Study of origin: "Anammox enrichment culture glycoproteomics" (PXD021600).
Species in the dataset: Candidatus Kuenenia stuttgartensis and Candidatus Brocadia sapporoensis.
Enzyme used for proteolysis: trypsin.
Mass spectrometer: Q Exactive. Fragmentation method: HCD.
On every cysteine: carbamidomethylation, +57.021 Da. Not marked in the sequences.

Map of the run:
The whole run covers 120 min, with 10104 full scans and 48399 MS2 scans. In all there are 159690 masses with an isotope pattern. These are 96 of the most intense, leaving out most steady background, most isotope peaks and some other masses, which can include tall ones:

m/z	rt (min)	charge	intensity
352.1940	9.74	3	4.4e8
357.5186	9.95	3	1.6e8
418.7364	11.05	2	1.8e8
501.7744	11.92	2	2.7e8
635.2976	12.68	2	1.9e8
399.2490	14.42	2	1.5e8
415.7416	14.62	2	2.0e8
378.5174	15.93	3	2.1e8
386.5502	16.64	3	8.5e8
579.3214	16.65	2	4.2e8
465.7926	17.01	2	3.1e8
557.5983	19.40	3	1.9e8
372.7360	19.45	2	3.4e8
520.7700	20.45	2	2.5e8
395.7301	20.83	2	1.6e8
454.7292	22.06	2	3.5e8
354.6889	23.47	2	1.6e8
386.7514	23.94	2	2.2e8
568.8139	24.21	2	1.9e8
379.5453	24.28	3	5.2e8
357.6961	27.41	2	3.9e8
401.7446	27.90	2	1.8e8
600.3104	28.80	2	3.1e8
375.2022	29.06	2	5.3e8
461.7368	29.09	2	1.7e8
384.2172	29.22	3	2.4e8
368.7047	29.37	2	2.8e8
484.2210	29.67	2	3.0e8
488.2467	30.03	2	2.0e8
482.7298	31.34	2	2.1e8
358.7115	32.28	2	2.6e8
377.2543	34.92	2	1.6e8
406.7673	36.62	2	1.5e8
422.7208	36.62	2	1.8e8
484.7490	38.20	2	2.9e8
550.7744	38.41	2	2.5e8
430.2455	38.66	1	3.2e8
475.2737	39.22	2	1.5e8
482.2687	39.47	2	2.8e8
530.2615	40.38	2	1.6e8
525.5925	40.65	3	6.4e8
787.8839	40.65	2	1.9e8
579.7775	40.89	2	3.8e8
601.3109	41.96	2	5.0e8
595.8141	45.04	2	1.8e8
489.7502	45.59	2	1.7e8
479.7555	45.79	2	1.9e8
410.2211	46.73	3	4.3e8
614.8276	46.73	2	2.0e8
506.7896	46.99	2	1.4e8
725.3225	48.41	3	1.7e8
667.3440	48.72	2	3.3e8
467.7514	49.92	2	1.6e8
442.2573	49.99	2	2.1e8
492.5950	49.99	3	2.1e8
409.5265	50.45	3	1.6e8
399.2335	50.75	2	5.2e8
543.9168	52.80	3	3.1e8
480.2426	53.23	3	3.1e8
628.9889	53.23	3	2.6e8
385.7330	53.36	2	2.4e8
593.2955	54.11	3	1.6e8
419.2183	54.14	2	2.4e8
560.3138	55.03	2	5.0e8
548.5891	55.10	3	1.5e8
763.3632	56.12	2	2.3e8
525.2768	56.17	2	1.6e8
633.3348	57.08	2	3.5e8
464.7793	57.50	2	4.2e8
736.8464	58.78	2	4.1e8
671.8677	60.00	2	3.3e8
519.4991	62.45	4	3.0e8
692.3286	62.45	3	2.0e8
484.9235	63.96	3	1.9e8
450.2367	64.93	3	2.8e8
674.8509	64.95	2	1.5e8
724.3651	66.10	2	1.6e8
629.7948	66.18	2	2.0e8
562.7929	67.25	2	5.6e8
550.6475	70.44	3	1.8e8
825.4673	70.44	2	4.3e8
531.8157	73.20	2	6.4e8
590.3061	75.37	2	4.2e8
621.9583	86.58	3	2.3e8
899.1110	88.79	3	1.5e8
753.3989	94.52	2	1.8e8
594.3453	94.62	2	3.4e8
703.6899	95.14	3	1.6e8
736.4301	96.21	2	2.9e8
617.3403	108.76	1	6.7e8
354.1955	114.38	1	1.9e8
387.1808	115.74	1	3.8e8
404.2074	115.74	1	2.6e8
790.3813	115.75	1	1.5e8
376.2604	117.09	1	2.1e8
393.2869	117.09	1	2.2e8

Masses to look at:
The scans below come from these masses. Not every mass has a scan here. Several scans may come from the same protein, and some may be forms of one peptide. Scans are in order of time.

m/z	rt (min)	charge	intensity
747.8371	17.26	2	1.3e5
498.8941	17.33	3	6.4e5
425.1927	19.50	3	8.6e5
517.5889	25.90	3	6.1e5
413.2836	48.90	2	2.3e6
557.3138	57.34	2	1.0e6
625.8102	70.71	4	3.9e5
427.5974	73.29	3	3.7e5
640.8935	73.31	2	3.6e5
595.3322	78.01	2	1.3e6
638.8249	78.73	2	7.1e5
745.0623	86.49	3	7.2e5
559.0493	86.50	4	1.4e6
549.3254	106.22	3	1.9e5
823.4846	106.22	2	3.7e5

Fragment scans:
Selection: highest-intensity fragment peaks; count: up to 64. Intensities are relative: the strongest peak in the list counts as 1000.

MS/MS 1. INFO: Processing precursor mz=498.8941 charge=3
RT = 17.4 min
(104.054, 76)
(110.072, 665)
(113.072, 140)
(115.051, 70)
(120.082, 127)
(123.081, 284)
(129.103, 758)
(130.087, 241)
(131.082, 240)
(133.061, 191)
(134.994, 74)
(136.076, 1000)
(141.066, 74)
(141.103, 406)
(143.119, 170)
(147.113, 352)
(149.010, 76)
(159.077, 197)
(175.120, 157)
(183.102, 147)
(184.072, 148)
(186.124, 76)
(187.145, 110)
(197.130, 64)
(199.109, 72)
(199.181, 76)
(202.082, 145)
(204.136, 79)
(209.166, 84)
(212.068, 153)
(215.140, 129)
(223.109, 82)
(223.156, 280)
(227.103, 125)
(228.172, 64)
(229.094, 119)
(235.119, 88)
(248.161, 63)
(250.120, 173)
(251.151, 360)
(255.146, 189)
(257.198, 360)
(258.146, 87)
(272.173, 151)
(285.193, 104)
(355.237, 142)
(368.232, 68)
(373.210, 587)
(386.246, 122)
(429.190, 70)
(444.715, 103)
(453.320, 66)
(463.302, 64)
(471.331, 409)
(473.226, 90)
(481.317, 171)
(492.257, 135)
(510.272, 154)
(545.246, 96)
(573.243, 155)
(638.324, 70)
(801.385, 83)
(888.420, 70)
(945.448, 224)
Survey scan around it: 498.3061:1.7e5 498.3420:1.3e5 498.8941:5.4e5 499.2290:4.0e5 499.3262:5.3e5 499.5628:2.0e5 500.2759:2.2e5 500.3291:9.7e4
Ion assignments: 147.113 -> y1 +K | 373.210 -> y3 +PE | 510.272 -> y4 +H | 638.324 -> y5 +Q | 801.385 -> y6 +Y | 888.420 -> y7 +S | 444.715 -> y7++ | 945.448 -> y8 +G | 473.226 -> y8++ | 159.077 -> b2 +AS | 129.103 -> y1-H2O | 130.087 -> y1-NH3 | 258.146 -> y2-H2O | 492.257 -> y4-H2O | 141.066 -> b2-H2O | 131.082 -> a2 | 429.190 -> int(YQH) | 110.072 -> immonium H | 136.076 -> immonium Y
Suggested sequence: ASNNYGSYQHPEK - 99%

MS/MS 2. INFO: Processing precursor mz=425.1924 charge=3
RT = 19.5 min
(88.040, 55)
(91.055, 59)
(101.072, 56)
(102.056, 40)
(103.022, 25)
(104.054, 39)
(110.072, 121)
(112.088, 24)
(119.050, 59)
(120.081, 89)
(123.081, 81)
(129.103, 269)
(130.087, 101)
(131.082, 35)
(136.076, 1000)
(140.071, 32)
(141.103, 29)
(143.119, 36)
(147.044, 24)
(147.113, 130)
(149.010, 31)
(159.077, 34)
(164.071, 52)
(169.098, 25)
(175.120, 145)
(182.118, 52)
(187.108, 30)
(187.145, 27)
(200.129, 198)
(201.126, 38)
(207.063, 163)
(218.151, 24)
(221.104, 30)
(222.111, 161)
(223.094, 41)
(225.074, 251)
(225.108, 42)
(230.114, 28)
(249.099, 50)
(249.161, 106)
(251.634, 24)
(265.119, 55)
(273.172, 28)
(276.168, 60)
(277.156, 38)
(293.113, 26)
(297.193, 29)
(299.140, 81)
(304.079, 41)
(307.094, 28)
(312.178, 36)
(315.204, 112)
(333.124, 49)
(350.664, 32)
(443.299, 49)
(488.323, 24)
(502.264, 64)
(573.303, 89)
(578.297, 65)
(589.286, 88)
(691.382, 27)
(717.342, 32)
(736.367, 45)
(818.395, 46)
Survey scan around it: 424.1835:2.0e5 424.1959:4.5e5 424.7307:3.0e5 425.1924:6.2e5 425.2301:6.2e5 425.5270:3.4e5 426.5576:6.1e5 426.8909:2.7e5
Ion assignments: 175.120 -> y1 +R | 312.178 -> y2 +H | 589.286 -> y4 +YN | 717.342 -> y5 +Q | 818.395 -> y6 +T | 350.664 -> y5-NH3++ | 299.140 -> a2 | 101.072 -> immonium Q | 102.056 -> immonium E | 110.072 -> immonium H | 112.088 -> immonium R-NH3 | 136.076 -> immonium Y
Suggested sequence: YYETQYNHR - 99%

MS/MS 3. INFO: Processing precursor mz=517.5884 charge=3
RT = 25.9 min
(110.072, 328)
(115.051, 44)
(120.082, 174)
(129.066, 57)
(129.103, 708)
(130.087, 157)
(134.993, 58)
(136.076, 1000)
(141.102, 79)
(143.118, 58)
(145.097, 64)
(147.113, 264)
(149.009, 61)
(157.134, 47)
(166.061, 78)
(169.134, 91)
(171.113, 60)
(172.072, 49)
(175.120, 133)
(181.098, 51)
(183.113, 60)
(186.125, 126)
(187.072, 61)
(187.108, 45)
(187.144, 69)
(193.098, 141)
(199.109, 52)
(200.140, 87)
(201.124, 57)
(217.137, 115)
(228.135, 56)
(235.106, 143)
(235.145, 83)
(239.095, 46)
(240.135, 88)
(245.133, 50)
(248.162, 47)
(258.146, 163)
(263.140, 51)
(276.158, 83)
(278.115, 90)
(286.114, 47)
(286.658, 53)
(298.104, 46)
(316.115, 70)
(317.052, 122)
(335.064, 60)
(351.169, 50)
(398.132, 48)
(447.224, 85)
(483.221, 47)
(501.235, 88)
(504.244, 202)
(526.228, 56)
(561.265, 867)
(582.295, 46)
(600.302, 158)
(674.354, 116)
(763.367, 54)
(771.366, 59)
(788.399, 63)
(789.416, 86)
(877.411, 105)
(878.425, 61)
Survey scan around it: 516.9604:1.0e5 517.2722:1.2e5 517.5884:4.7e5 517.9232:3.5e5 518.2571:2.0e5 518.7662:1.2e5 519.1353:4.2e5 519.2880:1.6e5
Ion assignments: 147.113 -> y1 +K | 276.158 -> y2 +E | 447.224 -> y4 +GN | 504.244 -> y5 +G | 561.265 -> y6 +G | 674.354 -> y7 +I | 788.399 -> y8 +N | 186.125 -> b2 +GK | 501.235 -> b5 +EGE | 600.302 -> b6 +V | 763.367 -> b7 +Y | 877.411 -> b8 +N | 129.103 -> y1-H2O | 130.087 -> y1-NH3 | 258.146 -> y2-H2O | 771.366 -> y8-NH3 | 483.221 -> b5-H2O | 582.295 -> b6-H2O | 115.051 -> int(GG) | 143.118 -> int(IG-CO) | 171.113 -> int(IG) | 172.072 -> int(GN) | 187.072 -> int(EG) | 200.140 -> int(NI-CO) | 228.135 -> int(NI) | 235.145 -> int(VY-CO) | 263.140 -> int(VY) | 278.115 -> int(YN) | 286.114 -> int(GGGN) | 298.104 -> int(EGE-H2O) | 316.115 -> int(EGE) | 136.076 -> immonium Y
Suggested sequence: GKEGEVYNIGGGNEK - 99%

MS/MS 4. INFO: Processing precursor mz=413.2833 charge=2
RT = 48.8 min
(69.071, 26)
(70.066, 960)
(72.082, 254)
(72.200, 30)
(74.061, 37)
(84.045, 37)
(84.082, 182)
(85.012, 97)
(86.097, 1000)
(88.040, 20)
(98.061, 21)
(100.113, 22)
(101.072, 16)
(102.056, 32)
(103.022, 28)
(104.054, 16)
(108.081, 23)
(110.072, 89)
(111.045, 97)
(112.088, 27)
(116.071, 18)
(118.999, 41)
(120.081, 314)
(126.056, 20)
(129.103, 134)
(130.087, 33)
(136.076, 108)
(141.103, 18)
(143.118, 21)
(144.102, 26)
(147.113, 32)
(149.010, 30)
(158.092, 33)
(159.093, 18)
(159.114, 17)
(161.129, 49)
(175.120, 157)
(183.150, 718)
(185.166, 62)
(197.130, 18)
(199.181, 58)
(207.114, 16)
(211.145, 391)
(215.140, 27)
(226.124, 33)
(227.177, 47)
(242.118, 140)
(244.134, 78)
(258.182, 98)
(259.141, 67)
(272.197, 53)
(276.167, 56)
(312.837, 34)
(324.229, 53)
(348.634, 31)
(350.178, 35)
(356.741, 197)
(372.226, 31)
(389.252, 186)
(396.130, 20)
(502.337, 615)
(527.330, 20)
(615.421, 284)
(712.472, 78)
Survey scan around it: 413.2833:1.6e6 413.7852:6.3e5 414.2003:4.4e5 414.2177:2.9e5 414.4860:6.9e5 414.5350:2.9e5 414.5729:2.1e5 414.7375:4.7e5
Ion assignments: 175.120 -> y1 +R | 276.167 -> y2 +T | 389.252 -> y3 +I | 502.337 -> y4 +I | 615.421 -> y5 +I | 712.472 -> y6 +P | 356.741 -> y6++ | 211.145 -> b2 +LP | 324.229 -> b3 +I | 158.092 -> y1-NH3 | 259.141 -> y2-NH3 | 372.226 -> y3-NH3 | 183.150 -> a2 | 197.130 -> int(IT-H2O) | 199.181 -> int(II-CO) | 215.140 -> int(IT) | 227.177 -> int(II) | 70.066 -> immonium P | 74.061 -> immonium T | 86.097 -> immonium L/I | 112.088 -> immonium R-NH3
Suggested sequence: LPIIITR - 99%

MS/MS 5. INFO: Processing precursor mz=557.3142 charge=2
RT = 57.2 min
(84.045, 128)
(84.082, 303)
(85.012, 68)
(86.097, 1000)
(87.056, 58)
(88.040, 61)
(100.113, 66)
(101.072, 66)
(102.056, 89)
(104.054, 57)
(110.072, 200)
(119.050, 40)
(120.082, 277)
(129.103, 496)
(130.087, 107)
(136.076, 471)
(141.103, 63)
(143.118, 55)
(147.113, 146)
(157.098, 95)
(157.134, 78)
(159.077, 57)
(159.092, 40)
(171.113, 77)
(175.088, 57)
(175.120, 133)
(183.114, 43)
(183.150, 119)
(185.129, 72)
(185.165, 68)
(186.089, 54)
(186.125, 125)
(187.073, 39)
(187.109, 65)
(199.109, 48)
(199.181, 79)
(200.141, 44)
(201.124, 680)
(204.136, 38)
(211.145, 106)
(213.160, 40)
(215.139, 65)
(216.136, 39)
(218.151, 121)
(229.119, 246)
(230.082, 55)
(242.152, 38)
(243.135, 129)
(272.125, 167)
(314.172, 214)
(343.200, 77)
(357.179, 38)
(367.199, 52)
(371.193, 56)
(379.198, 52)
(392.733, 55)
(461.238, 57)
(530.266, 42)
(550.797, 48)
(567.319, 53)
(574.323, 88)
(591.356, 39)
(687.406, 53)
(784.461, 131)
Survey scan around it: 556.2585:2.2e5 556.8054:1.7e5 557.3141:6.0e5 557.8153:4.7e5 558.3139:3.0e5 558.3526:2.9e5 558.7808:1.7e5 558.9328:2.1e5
Ion assignments: 147.113 -> y1 +K | 218.151 -> y2 +A | 461.238 -> y4 +QD | 574.323 -> y5 +L | 687.406 -> y6 +L | 784.461 -> y7 +P | 392.733 -> y7++ | 229.119 -> b2 +DI | 129.103 -> y1-H2O | 130.087 -> y1-NH3 | 200.141 -> y2-H2O | 88.040 -> a1 | 201.124 -> a2 | 357.179 -> int(LQD) | 567.319 -> int(PLLQD) | 84.045 -> immonium Q-NH3 | 84.082 -> immonium K-NH3 | 86.097 -> immonium L/I | 101.072 -> immonium Q
Suggested sequence: DITPLLQDAK - 99%

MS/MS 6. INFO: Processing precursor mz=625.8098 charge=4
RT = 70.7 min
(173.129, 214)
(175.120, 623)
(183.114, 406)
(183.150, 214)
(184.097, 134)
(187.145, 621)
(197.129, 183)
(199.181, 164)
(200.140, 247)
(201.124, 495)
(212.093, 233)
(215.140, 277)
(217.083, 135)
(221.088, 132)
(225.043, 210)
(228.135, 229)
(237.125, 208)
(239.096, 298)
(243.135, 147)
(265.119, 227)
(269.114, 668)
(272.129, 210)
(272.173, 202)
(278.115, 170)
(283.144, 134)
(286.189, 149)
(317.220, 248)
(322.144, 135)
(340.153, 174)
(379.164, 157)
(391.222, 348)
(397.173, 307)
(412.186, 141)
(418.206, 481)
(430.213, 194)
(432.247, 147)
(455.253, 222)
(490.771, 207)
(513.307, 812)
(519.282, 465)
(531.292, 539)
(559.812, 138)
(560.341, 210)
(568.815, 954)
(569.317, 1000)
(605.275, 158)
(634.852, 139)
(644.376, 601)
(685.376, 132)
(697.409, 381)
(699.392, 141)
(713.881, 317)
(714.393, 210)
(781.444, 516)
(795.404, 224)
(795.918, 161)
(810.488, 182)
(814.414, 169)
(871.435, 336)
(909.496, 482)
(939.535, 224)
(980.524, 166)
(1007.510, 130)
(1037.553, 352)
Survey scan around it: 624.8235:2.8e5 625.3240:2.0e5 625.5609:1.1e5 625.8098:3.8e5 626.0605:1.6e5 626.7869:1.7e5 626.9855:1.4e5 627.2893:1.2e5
Ion assignments: 317.220 -> y3 +GIK | 432.247 -> y4 +D | 560.341 -> y5 +K | 697.409 -> y6 +H | 810.488 -> y7 +I | 939.535 -> y8 +E | 634.852 -> y11++ +DTL | 685.376 -> y12++ +T | 713.881 -> y13++ +G | 795.404 -> y14++ +Y | 568.815 -> y10-NH3++ | 569.317 -> y10-NH3++ isotope
Suggested sequence: ASMTYNLEYGTDTLEIHKDGIK at M+1 - 80% or ASMTYN(deam)LEYGTDTLEIHKDGIK - 5%

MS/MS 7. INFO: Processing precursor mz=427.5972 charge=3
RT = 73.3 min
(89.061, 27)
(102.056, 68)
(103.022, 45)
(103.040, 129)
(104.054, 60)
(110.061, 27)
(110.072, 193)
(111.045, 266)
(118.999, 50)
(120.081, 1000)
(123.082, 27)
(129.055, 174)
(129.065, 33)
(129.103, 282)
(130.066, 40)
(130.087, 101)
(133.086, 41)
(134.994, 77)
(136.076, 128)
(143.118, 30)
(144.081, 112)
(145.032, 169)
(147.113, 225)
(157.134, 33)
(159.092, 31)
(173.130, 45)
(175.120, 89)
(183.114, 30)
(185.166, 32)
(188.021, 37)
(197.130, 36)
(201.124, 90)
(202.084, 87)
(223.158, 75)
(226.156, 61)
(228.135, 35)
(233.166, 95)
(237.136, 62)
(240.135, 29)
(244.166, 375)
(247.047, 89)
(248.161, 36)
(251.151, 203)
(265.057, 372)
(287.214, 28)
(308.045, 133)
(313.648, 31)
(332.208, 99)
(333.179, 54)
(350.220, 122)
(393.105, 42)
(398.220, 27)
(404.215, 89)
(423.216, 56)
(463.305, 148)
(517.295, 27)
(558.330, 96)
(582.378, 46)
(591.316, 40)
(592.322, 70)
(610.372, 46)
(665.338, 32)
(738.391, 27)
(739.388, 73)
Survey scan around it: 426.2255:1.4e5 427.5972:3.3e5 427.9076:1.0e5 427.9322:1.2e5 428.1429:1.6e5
Ion assignments: 147.113 -> y1 +K | 244.166 -> y2 +P | 558.330 -> y5 +SNL | 251.151 -> b2 +HL | 350.220 -> b3 +V | 463.305 -> b4 +L | 610.372 -> b5 +F | 129.103 -> y1-H2O | 130.087 -> y1-NH3 | 226.156 -> y2-H2O | 332.208 -> b3-H2O | 223.158 -> a2 | 582.378 -> a5 | 173.130 -> int(LS-CO) | 183.114 -> int(LS-H2O) | 201.124 -> int(LS) | 202.084 -> int(SN) | 228.135 -> int(NL) | 110.072 -> immonium H | 120.081 -> immonium F
Suggested sequence: HLVLFLSNLPK - 99%

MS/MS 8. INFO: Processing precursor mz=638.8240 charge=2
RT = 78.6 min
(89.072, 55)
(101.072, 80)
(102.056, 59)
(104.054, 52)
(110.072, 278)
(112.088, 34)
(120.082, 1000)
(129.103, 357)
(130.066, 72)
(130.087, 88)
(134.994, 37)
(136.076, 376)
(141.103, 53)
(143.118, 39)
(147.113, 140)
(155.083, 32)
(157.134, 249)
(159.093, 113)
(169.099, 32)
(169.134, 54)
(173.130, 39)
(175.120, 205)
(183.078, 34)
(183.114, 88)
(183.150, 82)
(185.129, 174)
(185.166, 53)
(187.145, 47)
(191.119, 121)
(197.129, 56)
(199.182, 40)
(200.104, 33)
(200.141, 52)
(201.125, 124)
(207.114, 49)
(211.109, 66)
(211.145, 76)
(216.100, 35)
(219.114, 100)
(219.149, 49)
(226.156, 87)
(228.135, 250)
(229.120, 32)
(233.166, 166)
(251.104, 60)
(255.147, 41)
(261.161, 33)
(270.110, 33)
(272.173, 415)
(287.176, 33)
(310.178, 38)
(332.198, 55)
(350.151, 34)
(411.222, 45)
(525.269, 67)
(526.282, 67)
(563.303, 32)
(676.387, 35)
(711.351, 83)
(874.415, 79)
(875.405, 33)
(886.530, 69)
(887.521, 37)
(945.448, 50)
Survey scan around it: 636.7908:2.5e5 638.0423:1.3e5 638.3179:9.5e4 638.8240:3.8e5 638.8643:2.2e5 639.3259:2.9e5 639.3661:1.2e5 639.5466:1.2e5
Ion assignments: 147.113 -> y1 +K | 310.178 -> y2 +Y | 411.222 -> y3 +T | 525.269 -> y4 +N | 711.351 -> y5 +W | 874.415 -> y6 +Y | 945.448 -> y7 +A | 185.129 -> b2 +LA | 332.198 -> b3 +F | 129.103 -> y1-H2O | 130.087 -> y1-NH3 | 157.134 -> a2 | 120.082 -> immonium F | 136.076 -> immonium Y | 159.093 -> immonium W
Suggested sequence: LAFAYWNTYK - 99%

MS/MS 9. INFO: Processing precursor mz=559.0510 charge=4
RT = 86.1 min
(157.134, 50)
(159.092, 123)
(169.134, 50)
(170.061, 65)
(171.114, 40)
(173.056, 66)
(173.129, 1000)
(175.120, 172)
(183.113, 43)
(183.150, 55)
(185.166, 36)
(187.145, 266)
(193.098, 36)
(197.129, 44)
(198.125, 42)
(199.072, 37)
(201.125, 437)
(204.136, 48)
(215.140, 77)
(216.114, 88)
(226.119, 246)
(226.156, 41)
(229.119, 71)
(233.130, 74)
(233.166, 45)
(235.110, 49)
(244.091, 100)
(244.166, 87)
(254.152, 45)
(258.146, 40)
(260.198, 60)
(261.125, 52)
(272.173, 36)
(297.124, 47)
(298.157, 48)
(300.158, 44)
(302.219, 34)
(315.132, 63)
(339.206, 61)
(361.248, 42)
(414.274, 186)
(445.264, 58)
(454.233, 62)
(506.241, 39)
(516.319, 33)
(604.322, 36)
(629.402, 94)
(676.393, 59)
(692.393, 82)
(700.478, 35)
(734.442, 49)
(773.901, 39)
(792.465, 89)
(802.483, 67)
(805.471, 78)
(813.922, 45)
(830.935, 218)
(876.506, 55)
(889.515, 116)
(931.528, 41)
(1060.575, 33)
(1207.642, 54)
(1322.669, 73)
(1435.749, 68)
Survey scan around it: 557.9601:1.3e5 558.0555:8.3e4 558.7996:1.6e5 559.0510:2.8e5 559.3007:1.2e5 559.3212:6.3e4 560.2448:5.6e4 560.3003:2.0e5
Ion assignments: 260.198 -> y2 +IK | 361.248 -> y3 +T | 802.483 -> y7 | 931.528 -> y8 +E | 1060.575 -> y9 +E | 1207.642 -> y10 +F | 604.322 -> y10++ | 1322.669 -> y11 +D | 1435.749 -> y12 +I | 830.935 -> y14++ +PQ | 201.125 -> b2 +SL | 258.146 -> b3 +G | 773.901 -> y13-NH3++ | 183.113 -> b2-H2O | 173.129 -> a2 | 171.114 -> int(LG) | 187.145 -> int(TI-CO) | 197.129 -> int(TI-H2O) | 198.125 -> int(PQ-CO) | 215.140 -> int(TI) | 226.119 -> int(PQ) | 226.156 -> int(KP) | 229.119 -> int(ID) | 300.158 -> int(EGL) | 339.206 -> int(PQI) | 454.233 -> int(PQID) | 159.092 -> immonium W
Suggested sequence: SLGWKPQIDFEEGLRDTIK at M+1 - 99%

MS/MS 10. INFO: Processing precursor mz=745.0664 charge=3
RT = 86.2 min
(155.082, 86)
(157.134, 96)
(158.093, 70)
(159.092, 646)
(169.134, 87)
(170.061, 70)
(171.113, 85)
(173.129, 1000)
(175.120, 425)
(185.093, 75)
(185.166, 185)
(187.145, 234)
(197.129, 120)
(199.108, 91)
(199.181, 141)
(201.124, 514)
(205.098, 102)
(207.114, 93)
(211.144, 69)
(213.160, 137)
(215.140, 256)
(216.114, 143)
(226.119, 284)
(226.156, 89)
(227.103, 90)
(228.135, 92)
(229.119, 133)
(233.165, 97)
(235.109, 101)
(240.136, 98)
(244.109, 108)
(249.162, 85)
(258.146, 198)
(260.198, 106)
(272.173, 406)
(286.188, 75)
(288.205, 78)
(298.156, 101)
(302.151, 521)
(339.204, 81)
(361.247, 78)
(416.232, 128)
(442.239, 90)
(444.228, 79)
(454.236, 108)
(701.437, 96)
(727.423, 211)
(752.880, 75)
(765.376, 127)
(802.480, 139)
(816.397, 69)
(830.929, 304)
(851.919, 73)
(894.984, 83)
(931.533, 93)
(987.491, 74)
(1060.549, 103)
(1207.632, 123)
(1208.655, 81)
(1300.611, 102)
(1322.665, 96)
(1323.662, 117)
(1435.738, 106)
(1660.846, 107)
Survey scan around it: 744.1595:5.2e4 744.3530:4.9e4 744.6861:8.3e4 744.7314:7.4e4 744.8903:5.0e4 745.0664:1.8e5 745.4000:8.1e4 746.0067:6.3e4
Ion assignments: 260.198 -> y2 +IK | 361.247 -> y3 +T | 802.480 -> y7 | 931.533 -> y8 +E | 1060.549 -> y9 +E | 1207.632 -> y10 +F | 1322.665 -> y11 +D | 1435.738 -> y12 +I | 1660.846 -> y14 +PQ | 830.929 -> y14++ | 894.984 -> y15++ +K | 201.124 -> b2 +SL | 258.146 -> b3 +G | 444.228 -> b4 +W | 240.136 -> b3-H2O | 173.129 -> a2 | 416.232 -> a4 | 339.204 -> int(PQI) | 442.239 -> int(GLRD) | 159.092 -> immonium W | 1323.662 -> y11 isotope
Suggested sequence: SLGWKPQIDFEEGLRDTIK at M+1 - 99%

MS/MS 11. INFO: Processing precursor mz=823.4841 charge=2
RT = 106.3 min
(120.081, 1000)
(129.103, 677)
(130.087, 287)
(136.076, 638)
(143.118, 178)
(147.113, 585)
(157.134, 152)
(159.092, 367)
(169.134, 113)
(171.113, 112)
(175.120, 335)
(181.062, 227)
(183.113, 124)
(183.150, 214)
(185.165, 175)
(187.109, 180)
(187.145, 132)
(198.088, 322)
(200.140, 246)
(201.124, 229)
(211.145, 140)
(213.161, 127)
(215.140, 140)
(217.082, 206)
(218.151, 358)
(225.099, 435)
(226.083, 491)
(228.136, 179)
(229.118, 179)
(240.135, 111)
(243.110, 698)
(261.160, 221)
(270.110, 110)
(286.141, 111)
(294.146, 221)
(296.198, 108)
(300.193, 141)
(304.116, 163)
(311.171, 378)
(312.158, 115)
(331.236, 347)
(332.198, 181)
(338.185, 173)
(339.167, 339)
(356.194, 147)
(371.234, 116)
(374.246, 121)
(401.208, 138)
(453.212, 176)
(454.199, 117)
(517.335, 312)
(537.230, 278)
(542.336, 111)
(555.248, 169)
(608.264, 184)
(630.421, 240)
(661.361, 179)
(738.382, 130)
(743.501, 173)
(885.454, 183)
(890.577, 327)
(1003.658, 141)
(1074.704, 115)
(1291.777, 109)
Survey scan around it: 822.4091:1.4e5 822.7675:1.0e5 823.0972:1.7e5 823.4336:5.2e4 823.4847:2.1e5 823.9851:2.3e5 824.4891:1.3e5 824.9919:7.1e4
Ion assignments: 147.113 -> y1 +K | 218.151 -> y2 +A | 331.236 -> y3 +L | 517.335 -> y5 +SV | 630.421 -> y6 +L | 743.501 -> y7 +I | 890.577 -> y8 +F | 1003.658 -> y9 +L | 1074.704 -> y10 +A | 243.110 -> b2 +QN | 356.194 -> b3 +I | 129.103 -> y1-H2O | 130.087 -> y1-NH3 | 200.140 -> y2-H2O | 201.124 -> y2-NH3 | 225.099 -> b2-H2O | 226.083 -> b2-NH3 | 338.185 -> b3-H2O | 339.167 -> b3-NH3 | 453.212 -> b4-H2O | 454.199 -> b4-NH3 | 555.248 -> b5-NH3 | 738.382 -> b7-H2O | 885.454 -> b8-H2O | 185.165 -> int(VL-CO) | 187.109 -> int(SV) | 213.161 -> int(VL) | 217.082 -> int(DT) | 228.136 -> int(NI) | 229.118 -> int(ID) | 261.160 -> int(LF) | 300.193 -> int(LSV) | 332.198 -> int(ALF) | 374.246 -> int(LFI) | 120.081 -> immonium F
Suggested sequence: QNIDTALFILSVLAK - 99%

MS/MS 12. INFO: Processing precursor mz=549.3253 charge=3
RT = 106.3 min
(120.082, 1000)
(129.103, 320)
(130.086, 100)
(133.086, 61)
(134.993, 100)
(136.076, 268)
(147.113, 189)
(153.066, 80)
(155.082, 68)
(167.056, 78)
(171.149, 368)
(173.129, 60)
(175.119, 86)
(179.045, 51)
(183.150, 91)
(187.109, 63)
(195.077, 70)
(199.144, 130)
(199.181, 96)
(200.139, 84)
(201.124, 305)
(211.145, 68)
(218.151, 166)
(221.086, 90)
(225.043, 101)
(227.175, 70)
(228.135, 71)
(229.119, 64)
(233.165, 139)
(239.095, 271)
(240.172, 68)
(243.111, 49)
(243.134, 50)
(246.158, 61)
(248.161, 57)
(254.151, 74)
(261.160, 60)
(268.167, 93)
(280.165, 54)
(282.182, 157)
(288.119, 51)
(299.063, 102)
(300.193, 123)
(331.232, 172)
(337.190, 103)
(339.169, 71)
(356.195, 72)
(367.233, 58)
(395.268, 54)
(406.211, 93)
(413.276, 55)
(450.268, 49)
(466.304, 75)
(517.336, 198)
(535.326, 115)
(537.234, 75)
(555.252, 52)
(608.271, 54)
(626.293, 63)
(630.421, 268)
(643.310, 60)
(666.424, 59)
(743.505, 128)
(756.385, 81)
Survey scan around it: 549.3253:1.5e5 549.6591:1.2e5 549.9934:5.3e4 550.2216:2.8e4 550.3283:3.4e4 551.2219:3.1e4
Same neutral mass as scan 11, at another charge and at about the same time. The peaks in common include that scan's b2, b3, y1, y2, y3, y5, y6 and y7.
Ion assignments: 147.113 -> y1 +K | 218.151 -> y2 +A | 331.232 -> y3 +L | 517.336 -> y5 +SV | 630.421 -> y6 +L | 743.505 -> y7 +I | 243.111 -> b2 +QN | 356.195 -> b3 +I | 643.310 -> b6 +DTA | 756.385 -> b7 +L | 129.103 -> y1-H2O | 130.086 -> y1-NH3 | 200.139 -> y2-H2O | 201.124 -> y2-NH3 | 413.276 -> y4-NH3 | 339.169 -> b3-NH3 | 555.252 -> b5-NH3 | 282.182 -> int(LSV-H2O) | 288.119 -> int(DTA) | 300.193 -> int(LSV) | 120.082 -> immonium F
Suggested sequence: QNIDTALFILSVLAK - 99%

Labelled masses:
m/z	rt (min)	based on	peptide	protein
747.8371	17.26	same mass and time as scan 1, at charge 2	ASNNYGSYQHPEK	Rmlb
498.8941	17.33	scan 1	ASNNYGSYQHPEK	Rmlb
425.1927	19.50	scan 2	YYETQYNHR	Rmlb
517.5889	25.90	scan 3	GKEGEVYNIGGGNEK	Rmlb
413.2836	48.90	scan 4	LPIIITR	Rmlb
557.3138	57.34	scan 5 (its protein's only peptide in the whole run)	DITPLLQDAK	apt (rests on one peptide)
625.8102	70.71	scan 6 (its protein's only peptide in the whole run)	ASMTYNLEYGTDTLEIHKDGIK at M+1 (uncertain)	apt (rests on one peptide)
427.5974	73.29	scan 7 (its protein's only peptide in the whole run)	HLVLFLSNLPK	Uncharacterized protein (Q1Q3I9) (rests on one peptide)
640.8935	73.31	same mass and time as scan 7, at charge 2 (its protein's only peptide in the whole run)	HLVLFLSNLPK	Uncharacterized protein (Q1Q3I9) (rests on one peptide)
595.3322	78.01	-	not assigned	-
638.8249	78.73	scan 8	LAFAYWNTYK	Rmlb
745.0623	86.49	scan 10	SLGWKPQIDFEEGLRDTIK at M+1	Rmlb
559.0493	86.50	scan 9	SLGWKPQIDFEEGLRDTIK at M+1	Rmlb
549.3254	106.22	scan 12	QNIDTALFILSVLAK	Rmlb
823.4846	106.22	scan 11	QNIDTALFILSVLAK	Rmlb

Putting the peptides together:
- Scans 1, 2, 3, 4, 8, 9, 10, 11 and 12: 7 peptides of dTDP-glucose 4,6-dehydratase (Rmlb, Q1Q3G8, Kuenenia stuttgartiensis). These scans cover residues 160-189, 233-262, 289-307 and 327-335 of its 340 residues.
- Scans 5 and 6: 2 peptides of Adenine phosphoribosyltransferase (apt, Q1PZV6, Kuenenia stuttgartiensis). These scans cover residues 23-32 and 89-110 of its 171 residues.